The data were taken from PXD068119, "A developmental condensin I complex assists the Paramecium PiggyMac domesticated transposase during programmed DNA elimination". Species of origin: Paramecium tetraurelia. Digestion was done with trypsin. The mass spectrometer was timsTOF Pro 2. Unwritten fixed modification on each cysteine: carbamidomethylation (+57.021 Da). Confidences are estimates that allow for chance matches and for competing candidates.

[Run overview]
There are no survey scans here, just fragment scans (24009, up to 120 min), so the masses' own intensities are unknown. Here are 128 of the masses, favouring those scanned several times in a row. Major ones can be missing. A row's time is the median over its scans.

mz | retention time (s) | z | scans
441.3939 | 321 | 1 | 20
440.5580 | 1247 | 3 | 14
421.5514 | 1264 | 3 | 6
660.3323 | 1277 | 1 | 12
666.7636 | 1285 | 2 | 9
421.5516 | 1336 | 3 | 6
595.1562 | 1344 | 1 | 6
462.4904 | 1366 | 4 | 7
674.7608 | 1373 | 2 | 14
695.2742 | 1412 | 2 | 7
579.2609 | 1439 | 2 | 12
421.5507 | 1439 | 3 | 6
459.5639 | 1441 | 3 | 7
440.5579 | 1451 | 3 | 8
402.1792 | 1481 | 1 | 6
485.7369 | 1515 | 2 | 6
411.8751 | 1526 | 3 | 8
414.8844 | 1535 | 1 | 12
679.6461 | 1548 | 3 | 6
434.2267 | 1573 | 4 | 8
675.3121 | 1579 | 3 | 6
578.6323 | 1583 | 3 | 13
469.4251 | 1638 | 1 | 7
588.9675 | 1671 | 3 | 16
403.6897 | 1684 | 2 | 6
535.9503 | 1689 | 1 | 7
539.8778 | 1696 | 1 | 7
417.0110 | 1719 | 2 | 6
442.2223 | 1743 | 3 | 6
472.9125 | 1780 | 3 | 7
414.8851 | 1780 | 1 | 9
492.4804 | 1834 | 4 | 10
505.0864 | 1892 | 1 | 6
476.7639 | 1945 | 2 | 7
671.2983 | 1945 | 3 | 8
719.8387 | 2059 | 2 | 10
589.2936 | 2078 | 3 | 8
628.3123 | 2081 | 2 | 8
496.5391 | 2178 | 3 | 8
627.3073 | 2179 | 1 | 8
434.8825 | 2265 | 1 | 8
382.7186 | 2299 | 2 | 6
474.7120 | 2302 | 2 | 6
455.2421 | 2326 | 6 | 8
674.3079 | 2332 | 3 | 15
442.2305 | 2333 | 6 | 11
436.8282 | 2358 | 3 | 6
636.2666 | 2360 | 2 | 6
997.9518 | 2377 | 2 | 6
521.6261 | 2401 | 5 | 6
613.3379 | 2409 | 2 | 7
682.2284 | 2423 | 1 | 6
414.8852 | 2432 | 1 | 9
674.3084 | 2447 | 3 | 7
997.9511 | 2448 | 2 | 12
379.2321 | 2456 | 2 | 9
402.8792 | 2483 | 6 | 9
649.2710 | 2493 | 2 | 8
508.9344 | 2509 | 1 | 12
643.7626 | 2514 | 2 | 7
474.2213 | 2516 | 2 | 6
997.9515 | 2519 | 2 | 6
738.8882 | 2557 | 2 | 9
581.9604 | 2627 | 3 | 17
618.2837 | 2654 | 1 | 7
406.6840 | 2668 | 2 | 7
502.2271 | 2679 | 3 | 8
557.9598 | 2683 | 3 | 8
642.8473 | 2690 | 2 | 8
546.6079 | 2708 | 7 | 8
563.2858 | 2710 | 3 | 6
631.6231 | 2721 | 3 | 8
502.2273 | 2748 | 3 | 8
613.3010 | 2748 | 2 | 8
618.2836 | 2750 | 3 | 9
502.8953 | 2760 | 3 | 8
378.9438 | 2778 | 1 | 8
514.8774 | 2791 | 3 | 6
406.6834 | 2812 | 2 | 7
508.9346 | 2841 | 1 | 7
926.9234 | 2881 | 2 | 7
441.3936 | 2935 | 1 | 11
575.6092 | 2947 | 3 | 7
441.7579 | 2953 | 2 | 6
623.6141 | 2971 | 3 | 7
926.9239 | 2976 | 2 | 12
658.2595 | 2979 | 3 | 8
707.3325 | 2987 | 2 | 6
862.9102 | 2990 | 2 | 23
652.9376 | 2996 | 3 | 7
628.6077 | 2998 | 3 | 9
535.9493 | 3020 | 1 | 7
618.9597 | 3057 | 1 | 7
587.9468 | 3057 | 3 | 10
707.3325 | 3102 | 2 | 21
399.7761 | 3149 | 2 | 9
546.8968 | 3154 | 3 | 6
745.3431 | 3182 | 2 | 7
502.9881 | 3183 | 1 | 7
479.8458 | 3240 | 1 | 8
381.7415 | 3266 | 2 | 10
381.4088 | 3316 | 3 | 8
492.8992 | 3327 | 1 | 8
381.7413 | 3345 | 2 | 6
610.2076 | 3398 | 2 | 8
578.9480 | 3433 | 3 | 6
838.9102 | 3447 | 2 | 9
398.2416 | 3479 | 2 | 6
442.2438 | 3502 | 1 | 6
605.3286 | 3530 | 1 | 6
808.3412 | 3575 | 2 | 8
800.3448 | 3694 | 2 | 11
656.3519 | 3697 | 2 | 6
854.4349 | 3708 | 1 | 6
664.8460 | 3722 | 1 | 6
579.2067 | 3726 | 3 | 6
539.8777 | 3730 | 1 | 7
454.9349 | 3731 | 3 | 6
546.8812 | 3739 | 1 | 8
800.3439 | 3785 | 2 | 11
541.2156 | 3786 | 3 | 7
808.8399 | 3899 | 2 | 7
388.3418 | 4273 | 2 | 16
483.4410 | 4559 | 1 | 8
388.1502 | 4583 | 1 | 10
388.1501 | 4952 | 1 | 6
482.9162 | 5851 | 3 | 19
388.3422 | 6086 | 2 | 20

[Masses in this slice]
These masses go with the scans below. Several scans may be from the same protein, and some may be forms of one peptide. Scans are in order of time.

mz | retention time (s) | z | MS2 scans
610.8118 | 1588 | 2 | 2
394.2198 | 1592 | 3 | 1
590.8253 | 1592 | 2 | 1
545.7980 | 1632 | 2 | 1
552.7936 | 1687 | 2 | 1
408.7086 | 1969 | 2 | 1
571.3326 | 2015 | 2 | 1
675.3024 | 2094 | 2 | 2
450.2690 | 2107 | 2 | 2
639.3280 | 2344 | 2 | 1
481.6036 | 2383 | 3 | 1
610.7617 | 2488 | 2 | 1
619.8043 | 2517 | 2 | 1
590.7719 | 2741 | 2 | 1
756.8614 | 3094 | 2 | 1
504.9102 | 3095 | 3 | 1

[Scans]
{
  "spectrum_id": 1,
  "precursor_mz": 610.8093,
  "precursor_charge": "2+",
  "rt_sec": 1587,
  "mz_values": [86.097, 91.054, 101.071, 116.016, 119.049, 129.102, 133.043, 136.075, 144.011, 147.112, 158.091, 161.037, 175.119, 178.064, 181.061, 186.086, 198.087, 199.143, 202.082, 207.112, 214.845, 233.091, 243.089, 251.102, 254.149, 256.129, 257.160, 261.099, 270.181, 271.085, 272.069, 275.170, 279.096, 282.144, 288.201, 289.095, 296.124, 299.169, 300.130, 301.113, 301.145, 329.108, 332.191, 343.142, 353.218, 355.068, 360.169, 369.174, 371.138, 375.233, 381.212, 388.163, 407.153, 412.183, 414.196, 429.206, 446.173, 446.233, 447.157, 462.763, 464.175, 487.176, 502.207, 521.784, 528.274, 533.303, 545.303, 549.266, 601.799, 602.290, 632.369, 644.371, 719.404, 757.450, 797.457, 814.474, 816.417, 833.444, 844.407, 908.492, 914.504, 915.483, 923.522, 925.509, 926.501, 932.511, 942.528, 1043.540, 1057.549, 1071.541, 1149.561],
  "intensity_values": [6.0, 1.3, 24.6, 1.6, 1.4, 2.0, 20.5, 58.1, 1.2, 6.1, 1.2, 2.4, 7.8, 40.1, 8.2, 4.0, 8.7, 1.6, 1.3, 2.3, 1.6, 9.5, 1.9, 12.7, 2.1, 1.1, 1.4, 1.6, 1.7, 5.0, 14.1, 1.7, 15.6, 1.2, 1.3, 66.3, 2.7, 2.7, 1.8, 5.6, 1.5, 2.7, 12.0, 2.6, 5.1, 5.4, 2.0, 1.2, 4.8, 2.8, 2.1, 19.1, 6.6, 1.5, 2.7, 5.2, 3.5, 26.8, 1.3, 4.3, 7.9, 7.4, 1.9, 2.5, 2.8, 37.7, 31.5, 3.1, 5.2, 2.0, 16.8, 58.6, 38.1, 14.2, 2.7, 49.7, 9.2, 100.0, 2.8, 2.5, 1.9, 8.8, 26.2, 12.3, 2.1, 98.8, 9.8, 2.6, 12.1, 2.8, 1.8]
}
Possible identities: {"CQVNSVASSIR": "99%"}
Source protein: a variant or close relative of Large ribosomal subunit protein uL6 alpha-beta domain-containing protein (GSPATT00017109001, A0DI71)
Explained peaks:
| m/z | ion |
|---|---|
| 175.119 | y1 |
| 288.201 | y2 |
| 375.233 | y3 |
| 533.303 | y5 |
| 632.369 | y6 |
| 719.404 | y7 |
| 833.444 | y8 |
| 932.511 | y9 |
| 289.095 | b2 |
| 388.163 | b3 |
| 502.207 | b4 |
| 158.091 | y1-17 |
| 816.417 | y8-17 |
| 914.504 | y9-18 |
| 915.483 | y9-17 |
| 1043.540 | y10-17 |
| 521.784 | y10-18^2+ |
| 271.085 | b2-18 |
| 272.069 | b2-17 |
| 371.138 | b3-17 |
| 133.043 | a1 |
| 261.099 | a2 |
| 360.169 | a3 |
| 601.799 | prec-18^2+ |
| 602.290 | prec-17^2+ |
| 202.082 | internal NS |
| 429.206 | internal QVNS |
| 86.097 | L/I immonium |
| 101.071 | Q immonium |

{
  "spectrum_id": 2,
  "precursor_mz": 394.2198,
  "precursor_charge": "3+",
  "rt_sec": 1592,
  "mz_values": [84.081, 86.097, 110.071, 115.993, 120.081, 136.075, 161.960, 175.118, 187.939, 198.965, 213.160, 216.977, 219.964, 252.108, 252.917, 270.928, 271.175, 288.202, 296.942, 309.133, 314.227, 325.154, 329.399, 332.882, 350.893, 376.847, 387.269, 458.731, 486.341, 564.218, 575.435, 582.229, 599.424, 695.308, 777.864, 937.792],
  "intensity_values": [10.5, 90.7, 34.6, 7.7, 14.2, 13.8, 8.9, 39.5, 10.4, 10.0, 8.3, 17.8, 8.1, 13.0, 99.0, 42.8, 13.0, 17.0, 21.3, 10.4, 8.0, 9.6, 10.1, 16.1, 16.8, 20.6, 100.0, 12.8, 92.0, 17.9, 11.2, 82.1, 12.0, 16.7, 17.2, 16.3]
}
Possible identities: {"HNNTDIVVIR": "99%"}
Source protein: Isopropylmalate dehydrogenase-like domain-containing protein (GSPATT00013309001, A0D476)
Explained peaks:
| m/z | ion |
|---|---|
| 175.118 | y1 |
| 288.202 | y2 |
| 387.269 | y3 |
| 486.341 | y4 |
| 599.424 | y5 |
| 252.108 | b2 |
| 582.229 | b5 |
| 695.308 | b6 |
| 271.175 | y2-17 |
| 564.218 | b5-18 |
| 213.160 | internal IV |
| 86.097 | L/I immonium |
| 110.071 | H immonium |

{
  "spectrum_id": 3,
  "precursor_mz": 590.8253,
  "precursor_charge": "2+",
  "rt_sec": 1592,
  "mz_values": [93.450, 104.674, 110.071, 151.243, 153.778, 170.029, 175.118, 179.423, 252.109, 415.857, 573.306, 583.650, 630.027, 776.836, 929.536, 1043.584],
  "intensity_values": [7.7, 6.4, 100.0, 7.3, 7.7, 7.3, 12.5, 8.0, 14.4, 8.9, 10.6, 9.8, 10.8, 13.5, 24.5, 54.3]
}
Possible identities: {"HNNTDIVVIR": "90%"}
Source protein: Isopropylmalate dehydrogenase-like domain-containing protein (GSPATT00013309001, A0D476)
Explained peaks:
| m/z | ion |
|---|---|
| 175.118 | y1 |
| 929.536 | y8 |
| 1043.584 | y9 |
| 252.109 | b2 |
| 110.071 | H immonium |

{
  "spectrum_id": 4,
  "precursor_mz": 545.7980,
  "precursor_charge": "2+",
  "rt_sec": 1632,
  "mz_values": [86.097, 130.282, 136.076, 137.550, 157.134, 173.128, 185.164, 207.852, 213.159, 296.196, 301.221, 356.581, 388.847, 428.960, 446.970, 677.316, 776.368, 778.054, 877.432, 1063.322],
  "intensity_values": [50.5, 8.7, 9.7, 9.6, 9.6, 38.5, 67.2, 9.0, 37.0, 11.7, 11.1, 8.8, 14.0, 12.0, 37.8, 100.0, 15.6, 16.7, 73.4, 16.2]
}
Possible identities: {"LVTVSADATGR isolated at M+1": "30%"}
Source protein: Uncharacterized protein (GSPATT00033053001, A0BXD3), if the peptide is right
Explained peaks:
| m/z | ion |
|---|---|
| 677.316 | y7 |
| 877.432 | y9 |
| 213.159 | b2 |
| 296.196 | b3-18 |
| 185.164 | a2 |
| 86.097 | L/I immonium |

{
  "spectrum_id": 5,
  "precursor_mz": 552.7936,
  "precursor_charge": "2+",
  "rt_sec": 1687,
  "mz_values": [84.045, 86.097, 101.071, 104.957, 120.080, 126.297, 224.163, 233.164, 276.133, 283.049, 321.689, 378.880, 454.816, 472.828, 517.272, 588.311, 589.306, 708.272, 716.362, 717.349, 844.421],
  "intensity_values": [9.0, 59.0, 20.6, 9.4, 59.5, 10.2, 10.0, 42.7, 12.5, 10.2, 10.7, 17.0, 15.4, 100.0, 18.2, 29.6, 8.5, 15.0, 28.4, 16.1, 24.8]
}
Possible identities: {"LFQQAVENR": "99%"}
Source protein: Uncharacterized protein (GSPATT00027406001, A0EID6)
Explained peaks:
| m/z | ion |
|---|---|
| 716.362 | y6 |
| 844.421 | y7 |
| 517.272 | b4 |
| 588.311 | b5 |
| 233.164 | a2 |
| 276.133 | internal FQ |
| 84.045 | E-18 immonium |
| 86.097 | L/I immonium |
| 101.071 | Q immonium |
| 120.080 | F immonium |

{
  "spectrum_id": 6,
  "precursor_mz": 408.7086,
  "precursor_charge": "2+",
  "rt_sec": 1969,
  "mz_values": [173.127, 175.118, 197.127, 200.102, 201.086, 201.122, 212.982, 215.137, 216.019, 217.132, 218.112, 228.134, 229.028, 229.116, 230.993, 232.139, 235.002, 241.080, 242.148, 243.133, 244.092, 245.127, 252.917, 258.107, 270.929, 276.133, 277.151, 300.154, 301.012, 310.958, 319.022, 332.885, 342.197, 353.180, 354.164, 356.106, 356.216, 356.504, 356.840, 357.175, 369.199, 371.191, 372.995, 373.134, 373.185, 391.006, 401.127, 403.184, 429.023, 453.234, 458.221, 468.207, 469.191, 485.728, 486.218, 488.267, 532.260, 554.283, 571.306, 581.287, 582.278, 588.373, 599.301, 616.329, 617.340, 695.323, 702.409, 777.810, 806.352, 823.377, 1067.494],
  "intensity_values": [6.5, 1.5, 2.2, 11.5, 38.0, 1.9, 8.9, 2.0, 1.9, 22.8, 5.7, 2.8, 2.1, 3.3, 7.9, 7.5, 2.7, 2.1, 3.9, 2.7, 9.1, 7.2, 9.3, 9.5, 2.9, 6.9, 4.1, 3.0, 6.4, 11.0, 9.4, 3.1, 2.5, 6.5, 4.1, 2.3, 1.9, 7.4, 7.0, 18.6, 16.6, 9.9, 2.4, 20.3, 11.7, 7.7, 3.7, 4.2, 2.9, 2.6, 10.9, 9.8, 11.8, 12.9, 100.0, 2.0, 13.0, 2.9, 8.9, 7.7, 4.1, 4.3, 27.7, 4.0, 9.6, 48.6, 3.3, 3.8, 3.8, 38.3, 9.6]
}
Possible identities: {"IDQELQA": "80%"}
Source protein: DNA/RNA-binding protein Alba-like domain-containing protein (GSPATT00006317001, A0C4V1), if the peptide is right
Explained peaks:
| m/z | ion |
|---|---|
| 218.112 | y2 |
| 229.116 | b2 |
| 357.175 | b3 |
| 486.218 | b4 |
| 599.301 | b5 |
| 200.102 | y2-18 |
| 201.086 | y2-17 |
| 468.207 | b4-18 |
| 469.191 | b4-17 |
| 581.287 | b5-18 |
| 582.278 | b5-17 |
| 201.122 | a2 |
| 458.221 | a4 |
| 571.306 | a5 |
| 353.180 | internal QEL-18 |
| 371.191 | internal QEL |
| 373.134 | internal DQE |

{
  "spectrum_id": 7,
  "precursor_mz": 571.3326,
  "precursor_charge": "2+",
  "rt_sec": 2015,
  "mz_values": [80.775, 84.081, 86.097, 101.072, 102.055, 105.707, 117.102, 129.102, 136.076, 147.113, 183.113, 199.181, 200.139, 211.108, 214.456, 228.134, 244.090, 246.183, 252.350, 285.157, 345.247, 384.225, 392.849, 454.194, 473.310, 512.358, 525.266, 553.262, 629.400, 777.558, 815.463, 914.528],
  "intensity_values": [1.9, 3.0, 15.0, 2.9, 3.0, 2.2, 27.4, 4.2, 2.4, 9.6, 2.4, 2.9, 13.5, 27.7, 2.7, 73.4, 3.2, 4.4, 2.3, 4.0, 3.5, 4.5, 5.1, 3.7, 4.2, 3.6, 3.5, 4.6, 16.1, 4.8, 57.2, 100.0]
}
Possible identities: {"VQVGEGVQVVK": "99%"}
Source protein: DUF6815 domain-containing protein (GSPATT00015466001, A0DC22)
Explained peaks:
| m/z | ion |
|---|---|
| 147.113 | y1 |
| 246.183 | y2 |
| 345.247 | y3 |
| 473.310 | y4 |
| 629.400 | y6 |
| 815.463 | y8 |
| 914.528 | y9 |
| 228.134 | b2 |
| 384.225 | b4 |
| 129.102 | y1-18 |
| 211.108 | b2-17 |
| 553.262 | b6-17 |
| 200.139 | a2 |
| 285.157 | internal QVG |
| 84.081 | K-17 immonium |
| 101.072 | Q immonium |
| 102.055 | E immonium |

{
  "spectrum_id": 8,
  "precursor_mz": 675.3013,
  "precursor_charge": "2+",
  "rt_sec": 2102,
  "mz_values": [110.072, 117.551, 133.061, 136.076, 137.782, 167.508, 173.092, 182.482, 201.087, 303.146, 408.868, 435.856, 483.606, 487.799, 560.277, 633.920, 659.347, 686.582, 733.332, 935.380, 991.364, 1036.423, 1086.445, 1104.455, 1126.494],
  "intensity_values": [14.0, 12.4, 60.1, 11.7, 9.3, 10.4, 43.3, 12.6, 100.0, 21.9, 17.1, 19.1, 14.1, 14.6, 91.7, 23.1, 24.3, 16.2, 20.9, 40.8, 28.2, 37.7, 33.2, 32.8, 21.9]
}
Possible identities: {"AELTSDSSNAAHF": "90%"}
Source protein: Transmembrane protein (GSPATT00034490001, A0C2J5)
Explained peaks:
| m/z | ion |
|---|---|
| 303.146 | y2 |
| 733.332 | y7 |
| 935.380 | y9 |
| 1036.423 | y10 |
| 201.087 | b2 |
| 173.092 | a2 |
| 110.072 | H immonium |

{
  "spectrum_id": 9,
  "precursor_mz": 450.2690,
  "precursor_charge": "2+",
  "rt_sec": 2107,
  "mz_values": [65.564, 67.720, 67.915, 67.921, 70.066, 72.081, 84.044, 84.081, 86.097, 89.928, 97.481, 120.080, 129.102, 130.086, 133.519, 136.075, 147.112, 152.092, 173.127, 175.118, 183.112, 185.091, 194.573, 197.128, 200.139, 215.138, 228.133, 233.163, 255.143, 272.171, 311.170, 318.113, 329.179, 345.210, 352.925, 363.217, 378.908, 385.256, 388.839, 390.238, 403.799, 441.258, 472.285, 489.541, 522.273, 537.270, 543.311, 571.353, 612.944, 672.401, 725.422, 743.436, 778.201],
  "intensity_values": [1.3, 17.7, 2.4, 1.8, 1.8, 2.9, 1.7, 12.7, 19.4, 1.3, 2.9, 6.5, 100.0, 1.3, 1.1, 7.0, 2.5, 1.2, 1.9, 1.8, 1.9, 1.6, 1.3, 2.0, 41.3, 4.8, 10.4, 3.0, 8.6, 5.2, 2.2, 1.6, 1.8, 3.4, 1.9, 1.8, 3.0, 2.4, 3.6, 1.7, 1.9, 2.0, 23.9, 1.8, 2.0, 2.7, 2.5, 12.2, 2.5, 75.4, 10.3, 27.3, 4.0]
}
Possible identities: {"LTNVSPIR": "50%", "LTNVSIPR": "10%"}
The peaks leave doubt about the order of one residue pair.
Source protein: Uncharacterized protein (GSPATT00021641001, A0DZK6), if the peptide is right
Explained peaks (best match):
| m/z | ion |
|---|---|
| 175.118 | y1 |
| 385.256 | y3 |
| 472.285 | y4 |
| 571.353 | y5 |
| 215.138 | b2 |
| 329.179 | b3 |
| 725.422 | b7 |
| 228.133 | y4-17^2+ |
| 197.128 | b2-18 |
| 311.170 | b3-18 |
| 441.258 | prec-18^2+ |
| 70.066 | P immonium |
| 72.081 | V immonium |
| 86.097 | L/I immonium |

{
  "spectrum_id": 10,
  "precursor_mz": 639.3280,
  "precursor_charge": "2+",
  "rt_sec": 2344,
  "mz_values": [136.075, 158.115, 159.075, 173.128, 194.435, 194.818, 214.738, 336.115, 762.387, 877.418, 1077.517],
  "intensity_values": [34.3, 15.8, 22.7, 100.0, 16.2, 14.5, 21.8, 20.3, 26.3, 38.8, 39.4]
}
Possible identities: {"SISIDQQYAPR": "90%"}
Source protein: DUF541 domain-containing protein (GSPATT00020827001, A0DVV7)
Explained peaks:
| m/z | ion |
|---|---|
| 762.387 | y6 |
| 877.418 | y7 |
| 1077.517 | y9 |
| 173.128 | a2 |
| 136.075 | Y immonium |

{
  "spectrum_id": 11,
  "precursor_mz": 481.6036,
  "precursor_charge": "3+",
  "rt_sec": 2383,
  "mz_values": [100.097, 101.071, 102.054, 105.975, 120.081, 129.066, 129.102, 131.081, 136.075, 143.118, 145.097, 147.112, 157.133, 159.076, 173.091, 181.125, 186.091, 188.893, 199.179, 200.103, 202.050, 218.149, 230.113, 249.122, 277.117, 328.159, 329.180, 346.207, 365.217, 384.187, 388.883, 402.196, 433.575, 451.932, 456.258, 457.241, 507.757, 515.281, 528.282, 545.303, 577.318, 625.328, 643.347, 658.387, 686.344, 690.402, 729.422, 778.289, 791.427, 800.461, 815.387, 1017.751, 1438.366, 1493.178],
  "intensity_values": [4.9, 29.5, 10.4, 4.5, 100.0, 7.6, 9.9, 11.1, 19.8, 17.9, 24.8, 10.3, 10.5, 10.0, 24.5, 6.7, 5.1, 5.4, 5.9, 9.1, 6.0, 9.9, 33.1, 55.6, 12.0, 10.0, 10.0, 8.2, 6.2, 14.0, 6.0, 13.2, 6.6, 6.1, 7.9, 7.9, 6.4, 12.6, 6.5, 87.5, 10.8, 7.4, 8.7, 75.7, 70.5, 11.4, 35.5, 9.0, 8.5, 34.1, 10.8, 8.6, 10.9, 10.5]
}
Possible identities: {"TATQIQAALAQQAK": "99%"}
Source protein: Uncharacterized protein (GSPATT00027406001, A0EID6)
Explained peaks:
| m/z | ion |
|---|---|
| 147.112 | y1 |
| 218.149 | y2 |
| 346.207 | y3 |
| 545.303 | y5 |
| 658.387 | y6 |
| 729.422 | y7 |
| 365.217 | y7^2+ |
| 800.461 | y8 |
| 173.091 | b2 |
| 402.196 | b4 |
| 515.281 | b5 |
| 129.102 | y1-18 |
| 329.180 | y3-17 |
| 456.258 | y4-18 |
| 457.241 | y4-17 |
| 528.282 | y5-17 |
| 384.187 | b4-18 |
| 625.328 | b6-18 |
| 145.097 | a2 |
| 200.103 | internal QA |
| 230.113 | internal TQ |
| 328.159 | internal AQQ |
| 101.071 | Q immonium |

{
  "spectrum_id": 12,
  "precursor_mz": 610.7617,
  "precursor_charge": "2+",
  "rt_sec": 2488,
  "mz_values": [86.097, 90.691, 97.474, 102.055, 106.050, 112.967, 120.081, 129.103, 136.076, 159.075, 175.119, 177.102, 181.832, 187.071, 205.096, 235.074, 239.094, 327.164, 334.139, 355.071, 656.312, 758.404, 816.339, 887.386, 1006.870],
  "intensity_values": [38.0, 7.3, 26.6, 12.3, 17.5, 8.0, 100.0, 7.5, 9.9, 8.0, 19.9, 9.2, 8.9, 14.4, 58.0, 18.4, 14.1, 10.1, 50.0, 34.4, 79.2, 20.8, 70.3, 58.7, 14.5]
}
Possible identities: {"FGEACGNYFR": "99%"}
Source protein: Aminopeptidase (GSPATT00019968001, A0DTA8)
Explained peaks:
| m/z | ion |
|---|---|
| 175.119 | y1 |
| 656.312 | y5 |
| 816.339 | y6 |
| 887.386 | y7 |
| 205.096 | b2 |
| 334.139 | b3 |
| 177.102 | a2 |
| 159.075 | internal GE-28 |
| 187.071 | internal GE |
| 102.055 | E immonium |
| 120.081 | F immonium |
| 136.076 | Y immonium |

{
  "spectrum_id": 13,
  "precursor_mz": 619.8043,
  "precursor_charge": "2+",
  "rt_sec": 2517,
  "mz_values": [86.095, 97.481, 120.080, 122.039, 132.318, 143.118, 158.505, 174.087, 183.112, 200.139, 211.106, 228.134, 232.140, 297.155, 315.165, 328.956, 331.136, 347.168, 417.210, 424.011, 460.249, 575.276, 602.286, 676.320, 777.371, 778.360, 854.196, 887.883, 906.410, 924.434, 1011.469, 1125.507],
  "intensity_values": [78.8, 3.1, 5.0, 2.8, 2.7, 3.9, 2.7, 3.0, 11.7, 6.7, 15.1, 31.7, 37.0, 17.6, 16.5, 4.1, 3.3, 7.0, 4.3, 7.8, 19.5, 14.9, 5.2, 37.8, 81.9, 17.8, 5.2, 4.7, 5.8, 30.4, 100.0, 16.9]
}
Possible identities: {"INSFTTDIDGR": "99%"}
Source protein: a variant or close relative of DNA/RNA-binding protein Alba-like domain-containing protein (GSPATT00006317001, A0C4V1)
Explained peaks:
| m/z | ion |
|---|---|
| 232.140 | y2 |
| 347.168 | y3 |
| 460.249 | y4 |
| 575.276 | y5 |
| 676.320 | y6 |
| 777.371 | y7 |
| 924.434 | y8 |
| 1011.469 | y9 |
| 1125.507 | y10 |
| 228.134 | b2 |
| 315.165 | b3 |
| 211.106 | b2-17 |
| 297.155 | b3-18 |
| 200.139 | a2 |
| 86.095 | L/I immonium |
| 120.080 | F immonium |

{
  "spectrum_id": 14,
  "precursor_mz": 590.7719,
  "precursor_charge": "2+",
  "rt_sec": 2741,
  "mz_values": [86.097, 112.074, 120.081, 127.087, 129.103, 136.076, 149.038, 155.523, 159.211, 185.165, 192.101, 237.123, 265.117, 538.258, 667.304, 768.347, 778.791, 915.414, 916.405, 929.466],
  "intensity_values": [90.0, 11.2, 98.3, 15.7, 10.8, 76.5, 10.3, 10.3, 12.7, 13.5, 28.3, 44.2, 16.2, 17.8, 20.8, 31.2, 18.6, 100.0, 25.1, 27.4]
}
Possible identities: {"YTFTESEFR isolated at M+1": "99%"}
Source protein: Uncharacterized protein (GSPATT00002157001, A0DG62)
Explained peaks:
| m/z | ion |
|---|---|
| 538.258 | y4 |
| 667.304 | y5 |
| 768.347 | y6 |
| 915.414 | y7 |
| 265.117 | b2 |
| 237.123 | a2 |
| 120.081 | F immonium |
| 136.076 | Y immonium |

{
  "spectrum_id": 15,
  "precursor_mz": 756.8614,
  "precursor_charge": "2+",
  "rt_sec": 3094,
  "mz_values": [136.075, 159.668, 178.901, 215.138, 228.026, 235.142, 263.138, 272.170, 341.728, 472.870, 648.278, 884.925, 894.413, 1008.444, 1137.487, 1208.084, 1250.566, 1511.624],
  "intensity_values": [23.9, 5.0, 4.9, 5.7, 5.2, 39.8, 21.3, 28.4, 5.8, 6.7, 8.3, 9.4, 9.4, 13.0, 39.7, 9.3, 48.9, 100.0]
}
Possible identities: {"YVIENCDAYIPR": "90%"}
Source protein: DUF6815 domain-containing protein (GSPATT00015466001, A0DC22)
Explained peaks:
| m/z | ion |
|---|---|
| 272.170 | y2 |
| 894.413 | y7 |
| 1008.444 | y8 |
| 1137.487 | y9 |
| 1250.566 | y10 |
| 263.138 | b2 |
| 235.142 | a2 |
| 136.075 | Y immonium |

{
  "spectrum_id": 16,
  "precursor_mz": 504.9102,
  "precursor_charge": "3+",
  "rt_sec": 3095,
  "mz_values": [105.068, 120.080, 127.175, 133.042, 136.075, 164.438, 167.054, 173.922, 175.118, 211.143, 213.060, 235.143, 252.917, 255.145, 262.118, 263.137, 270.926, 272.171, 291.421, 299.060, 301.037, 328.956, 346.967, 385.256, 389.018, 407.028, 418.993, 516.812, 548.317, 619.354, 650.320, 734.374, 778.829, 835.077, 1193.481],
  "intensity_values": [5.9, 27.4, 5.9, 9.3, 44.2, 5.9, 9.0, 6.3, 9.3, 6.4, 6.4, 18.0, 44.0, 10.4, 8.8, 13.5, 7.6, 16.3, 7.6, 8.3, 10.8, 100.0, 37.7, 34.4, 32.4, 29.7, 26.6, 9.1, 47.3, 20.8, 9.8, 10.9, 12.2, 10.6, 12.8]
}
Possible identities: {"YVIENCDAYIPR": "99%"}
Source protein: DUF6815 domain-containing protein (GSPATT00015466001, A0DC22)
Explained peaks:
| m/z | ion |
|---|---|
| 175.118 | y1 |
| 272.171 | y2 |
| 385.256 | y3 |
| 548.317 | y4 |
| 619.354 | y5 |
| 734.374 | y6 |
| 263.137 | b2 |
| 255.145 | y2-17 |
| 235.143 | a2 |
| 133.042 | C(cam) immonium |
| 136.075 | Y immonium |

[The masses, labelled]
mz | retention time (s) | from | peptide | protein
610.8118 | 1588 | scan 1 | CQVNSVASSIR | a variant or close relative of Large ribosomal subunit protein uL6 alpha-beta domain-containing protein (A0DI71)
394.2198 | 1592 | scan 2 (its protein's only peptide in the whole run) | HNNTDIVVIR | Isopropylmalate dehydrogenase-like domain-containing protein (A0D476) (rests on one peptide)
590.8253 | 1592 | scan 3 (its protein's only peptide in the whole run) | HNNTDIVVIR | Isopropylmalate dehydrogenase-like domain-containing protein (A0D476) (rests on one peptide)
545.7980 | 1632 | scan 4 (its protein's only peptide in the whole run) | LVTVSADATGR isolated at M+1 (only a guess) | Uncharacterized protein (A0BXD3), if the peptide is right (rests on one peptide)
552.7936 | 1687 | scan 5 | LFQQAVENR | Uncharacterized protein (A0EID6)
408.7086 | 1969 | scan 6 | IDQELQA (uncertain) | DNA/RNA-binding protein Alba-like domain-containing protein (A0C4V1), if the peptide is right
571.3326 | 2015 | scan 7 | VQVGEGVQVVK | DUF6815 domain-containing protein (A0DC22)
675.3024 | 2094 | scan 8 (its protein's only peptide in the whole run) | AELTSDSSNAAHF | Transmembrane protein (A0C2J5) (rests on one peptide)
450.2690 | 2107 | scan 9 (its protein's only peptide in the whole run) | LTNVSPIR (uncertain) | Uncharacterized protein (A0DZK6), if the peptide is right (rests on one peptide)
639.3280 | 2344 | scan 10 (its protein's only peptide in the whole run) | SISIDQQYAPR | DUF541 domain-containing protein (A0DVV7) (rests on one peptide)
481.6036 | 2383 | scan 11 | TATQIQAALAQQAK | Uncharacterized protein (A0EID6)
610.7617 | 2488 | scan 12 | FGEACGNYFR | Aminopeptidase (A0DTA8)
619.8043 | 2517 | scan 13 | INSFTTDIDGR | a variant or close relative of DNA/RNA-binding protein Alba-like domain-containing protein (A0C4V1)
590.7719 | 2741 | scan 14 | YTFTESEFR isolated at M+1 | Uncharacterized protein (A0DG62)
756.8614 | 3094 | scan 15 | YVIENCDAYIPR | DUF6815 domain-containing protein (A0DC22)
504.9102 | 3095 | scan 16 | YVIENCDAYIPR | DUF6815 domain-containing protein (A0DC22)

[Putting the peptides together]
- Scans 5 and 11: 2 peptides of Uncharacterized protein (GSPATT00027406001, A0EID6). These scans cover residues 88-96 and 278-291 of its 348 residues.
- Scans 7, 15 and 16: 2 peptides of DUF6815 domain-containing protein (GSPATT00015466001, A0DC22). These scans cover residues 61-72 and 166-176 of its 362 residues.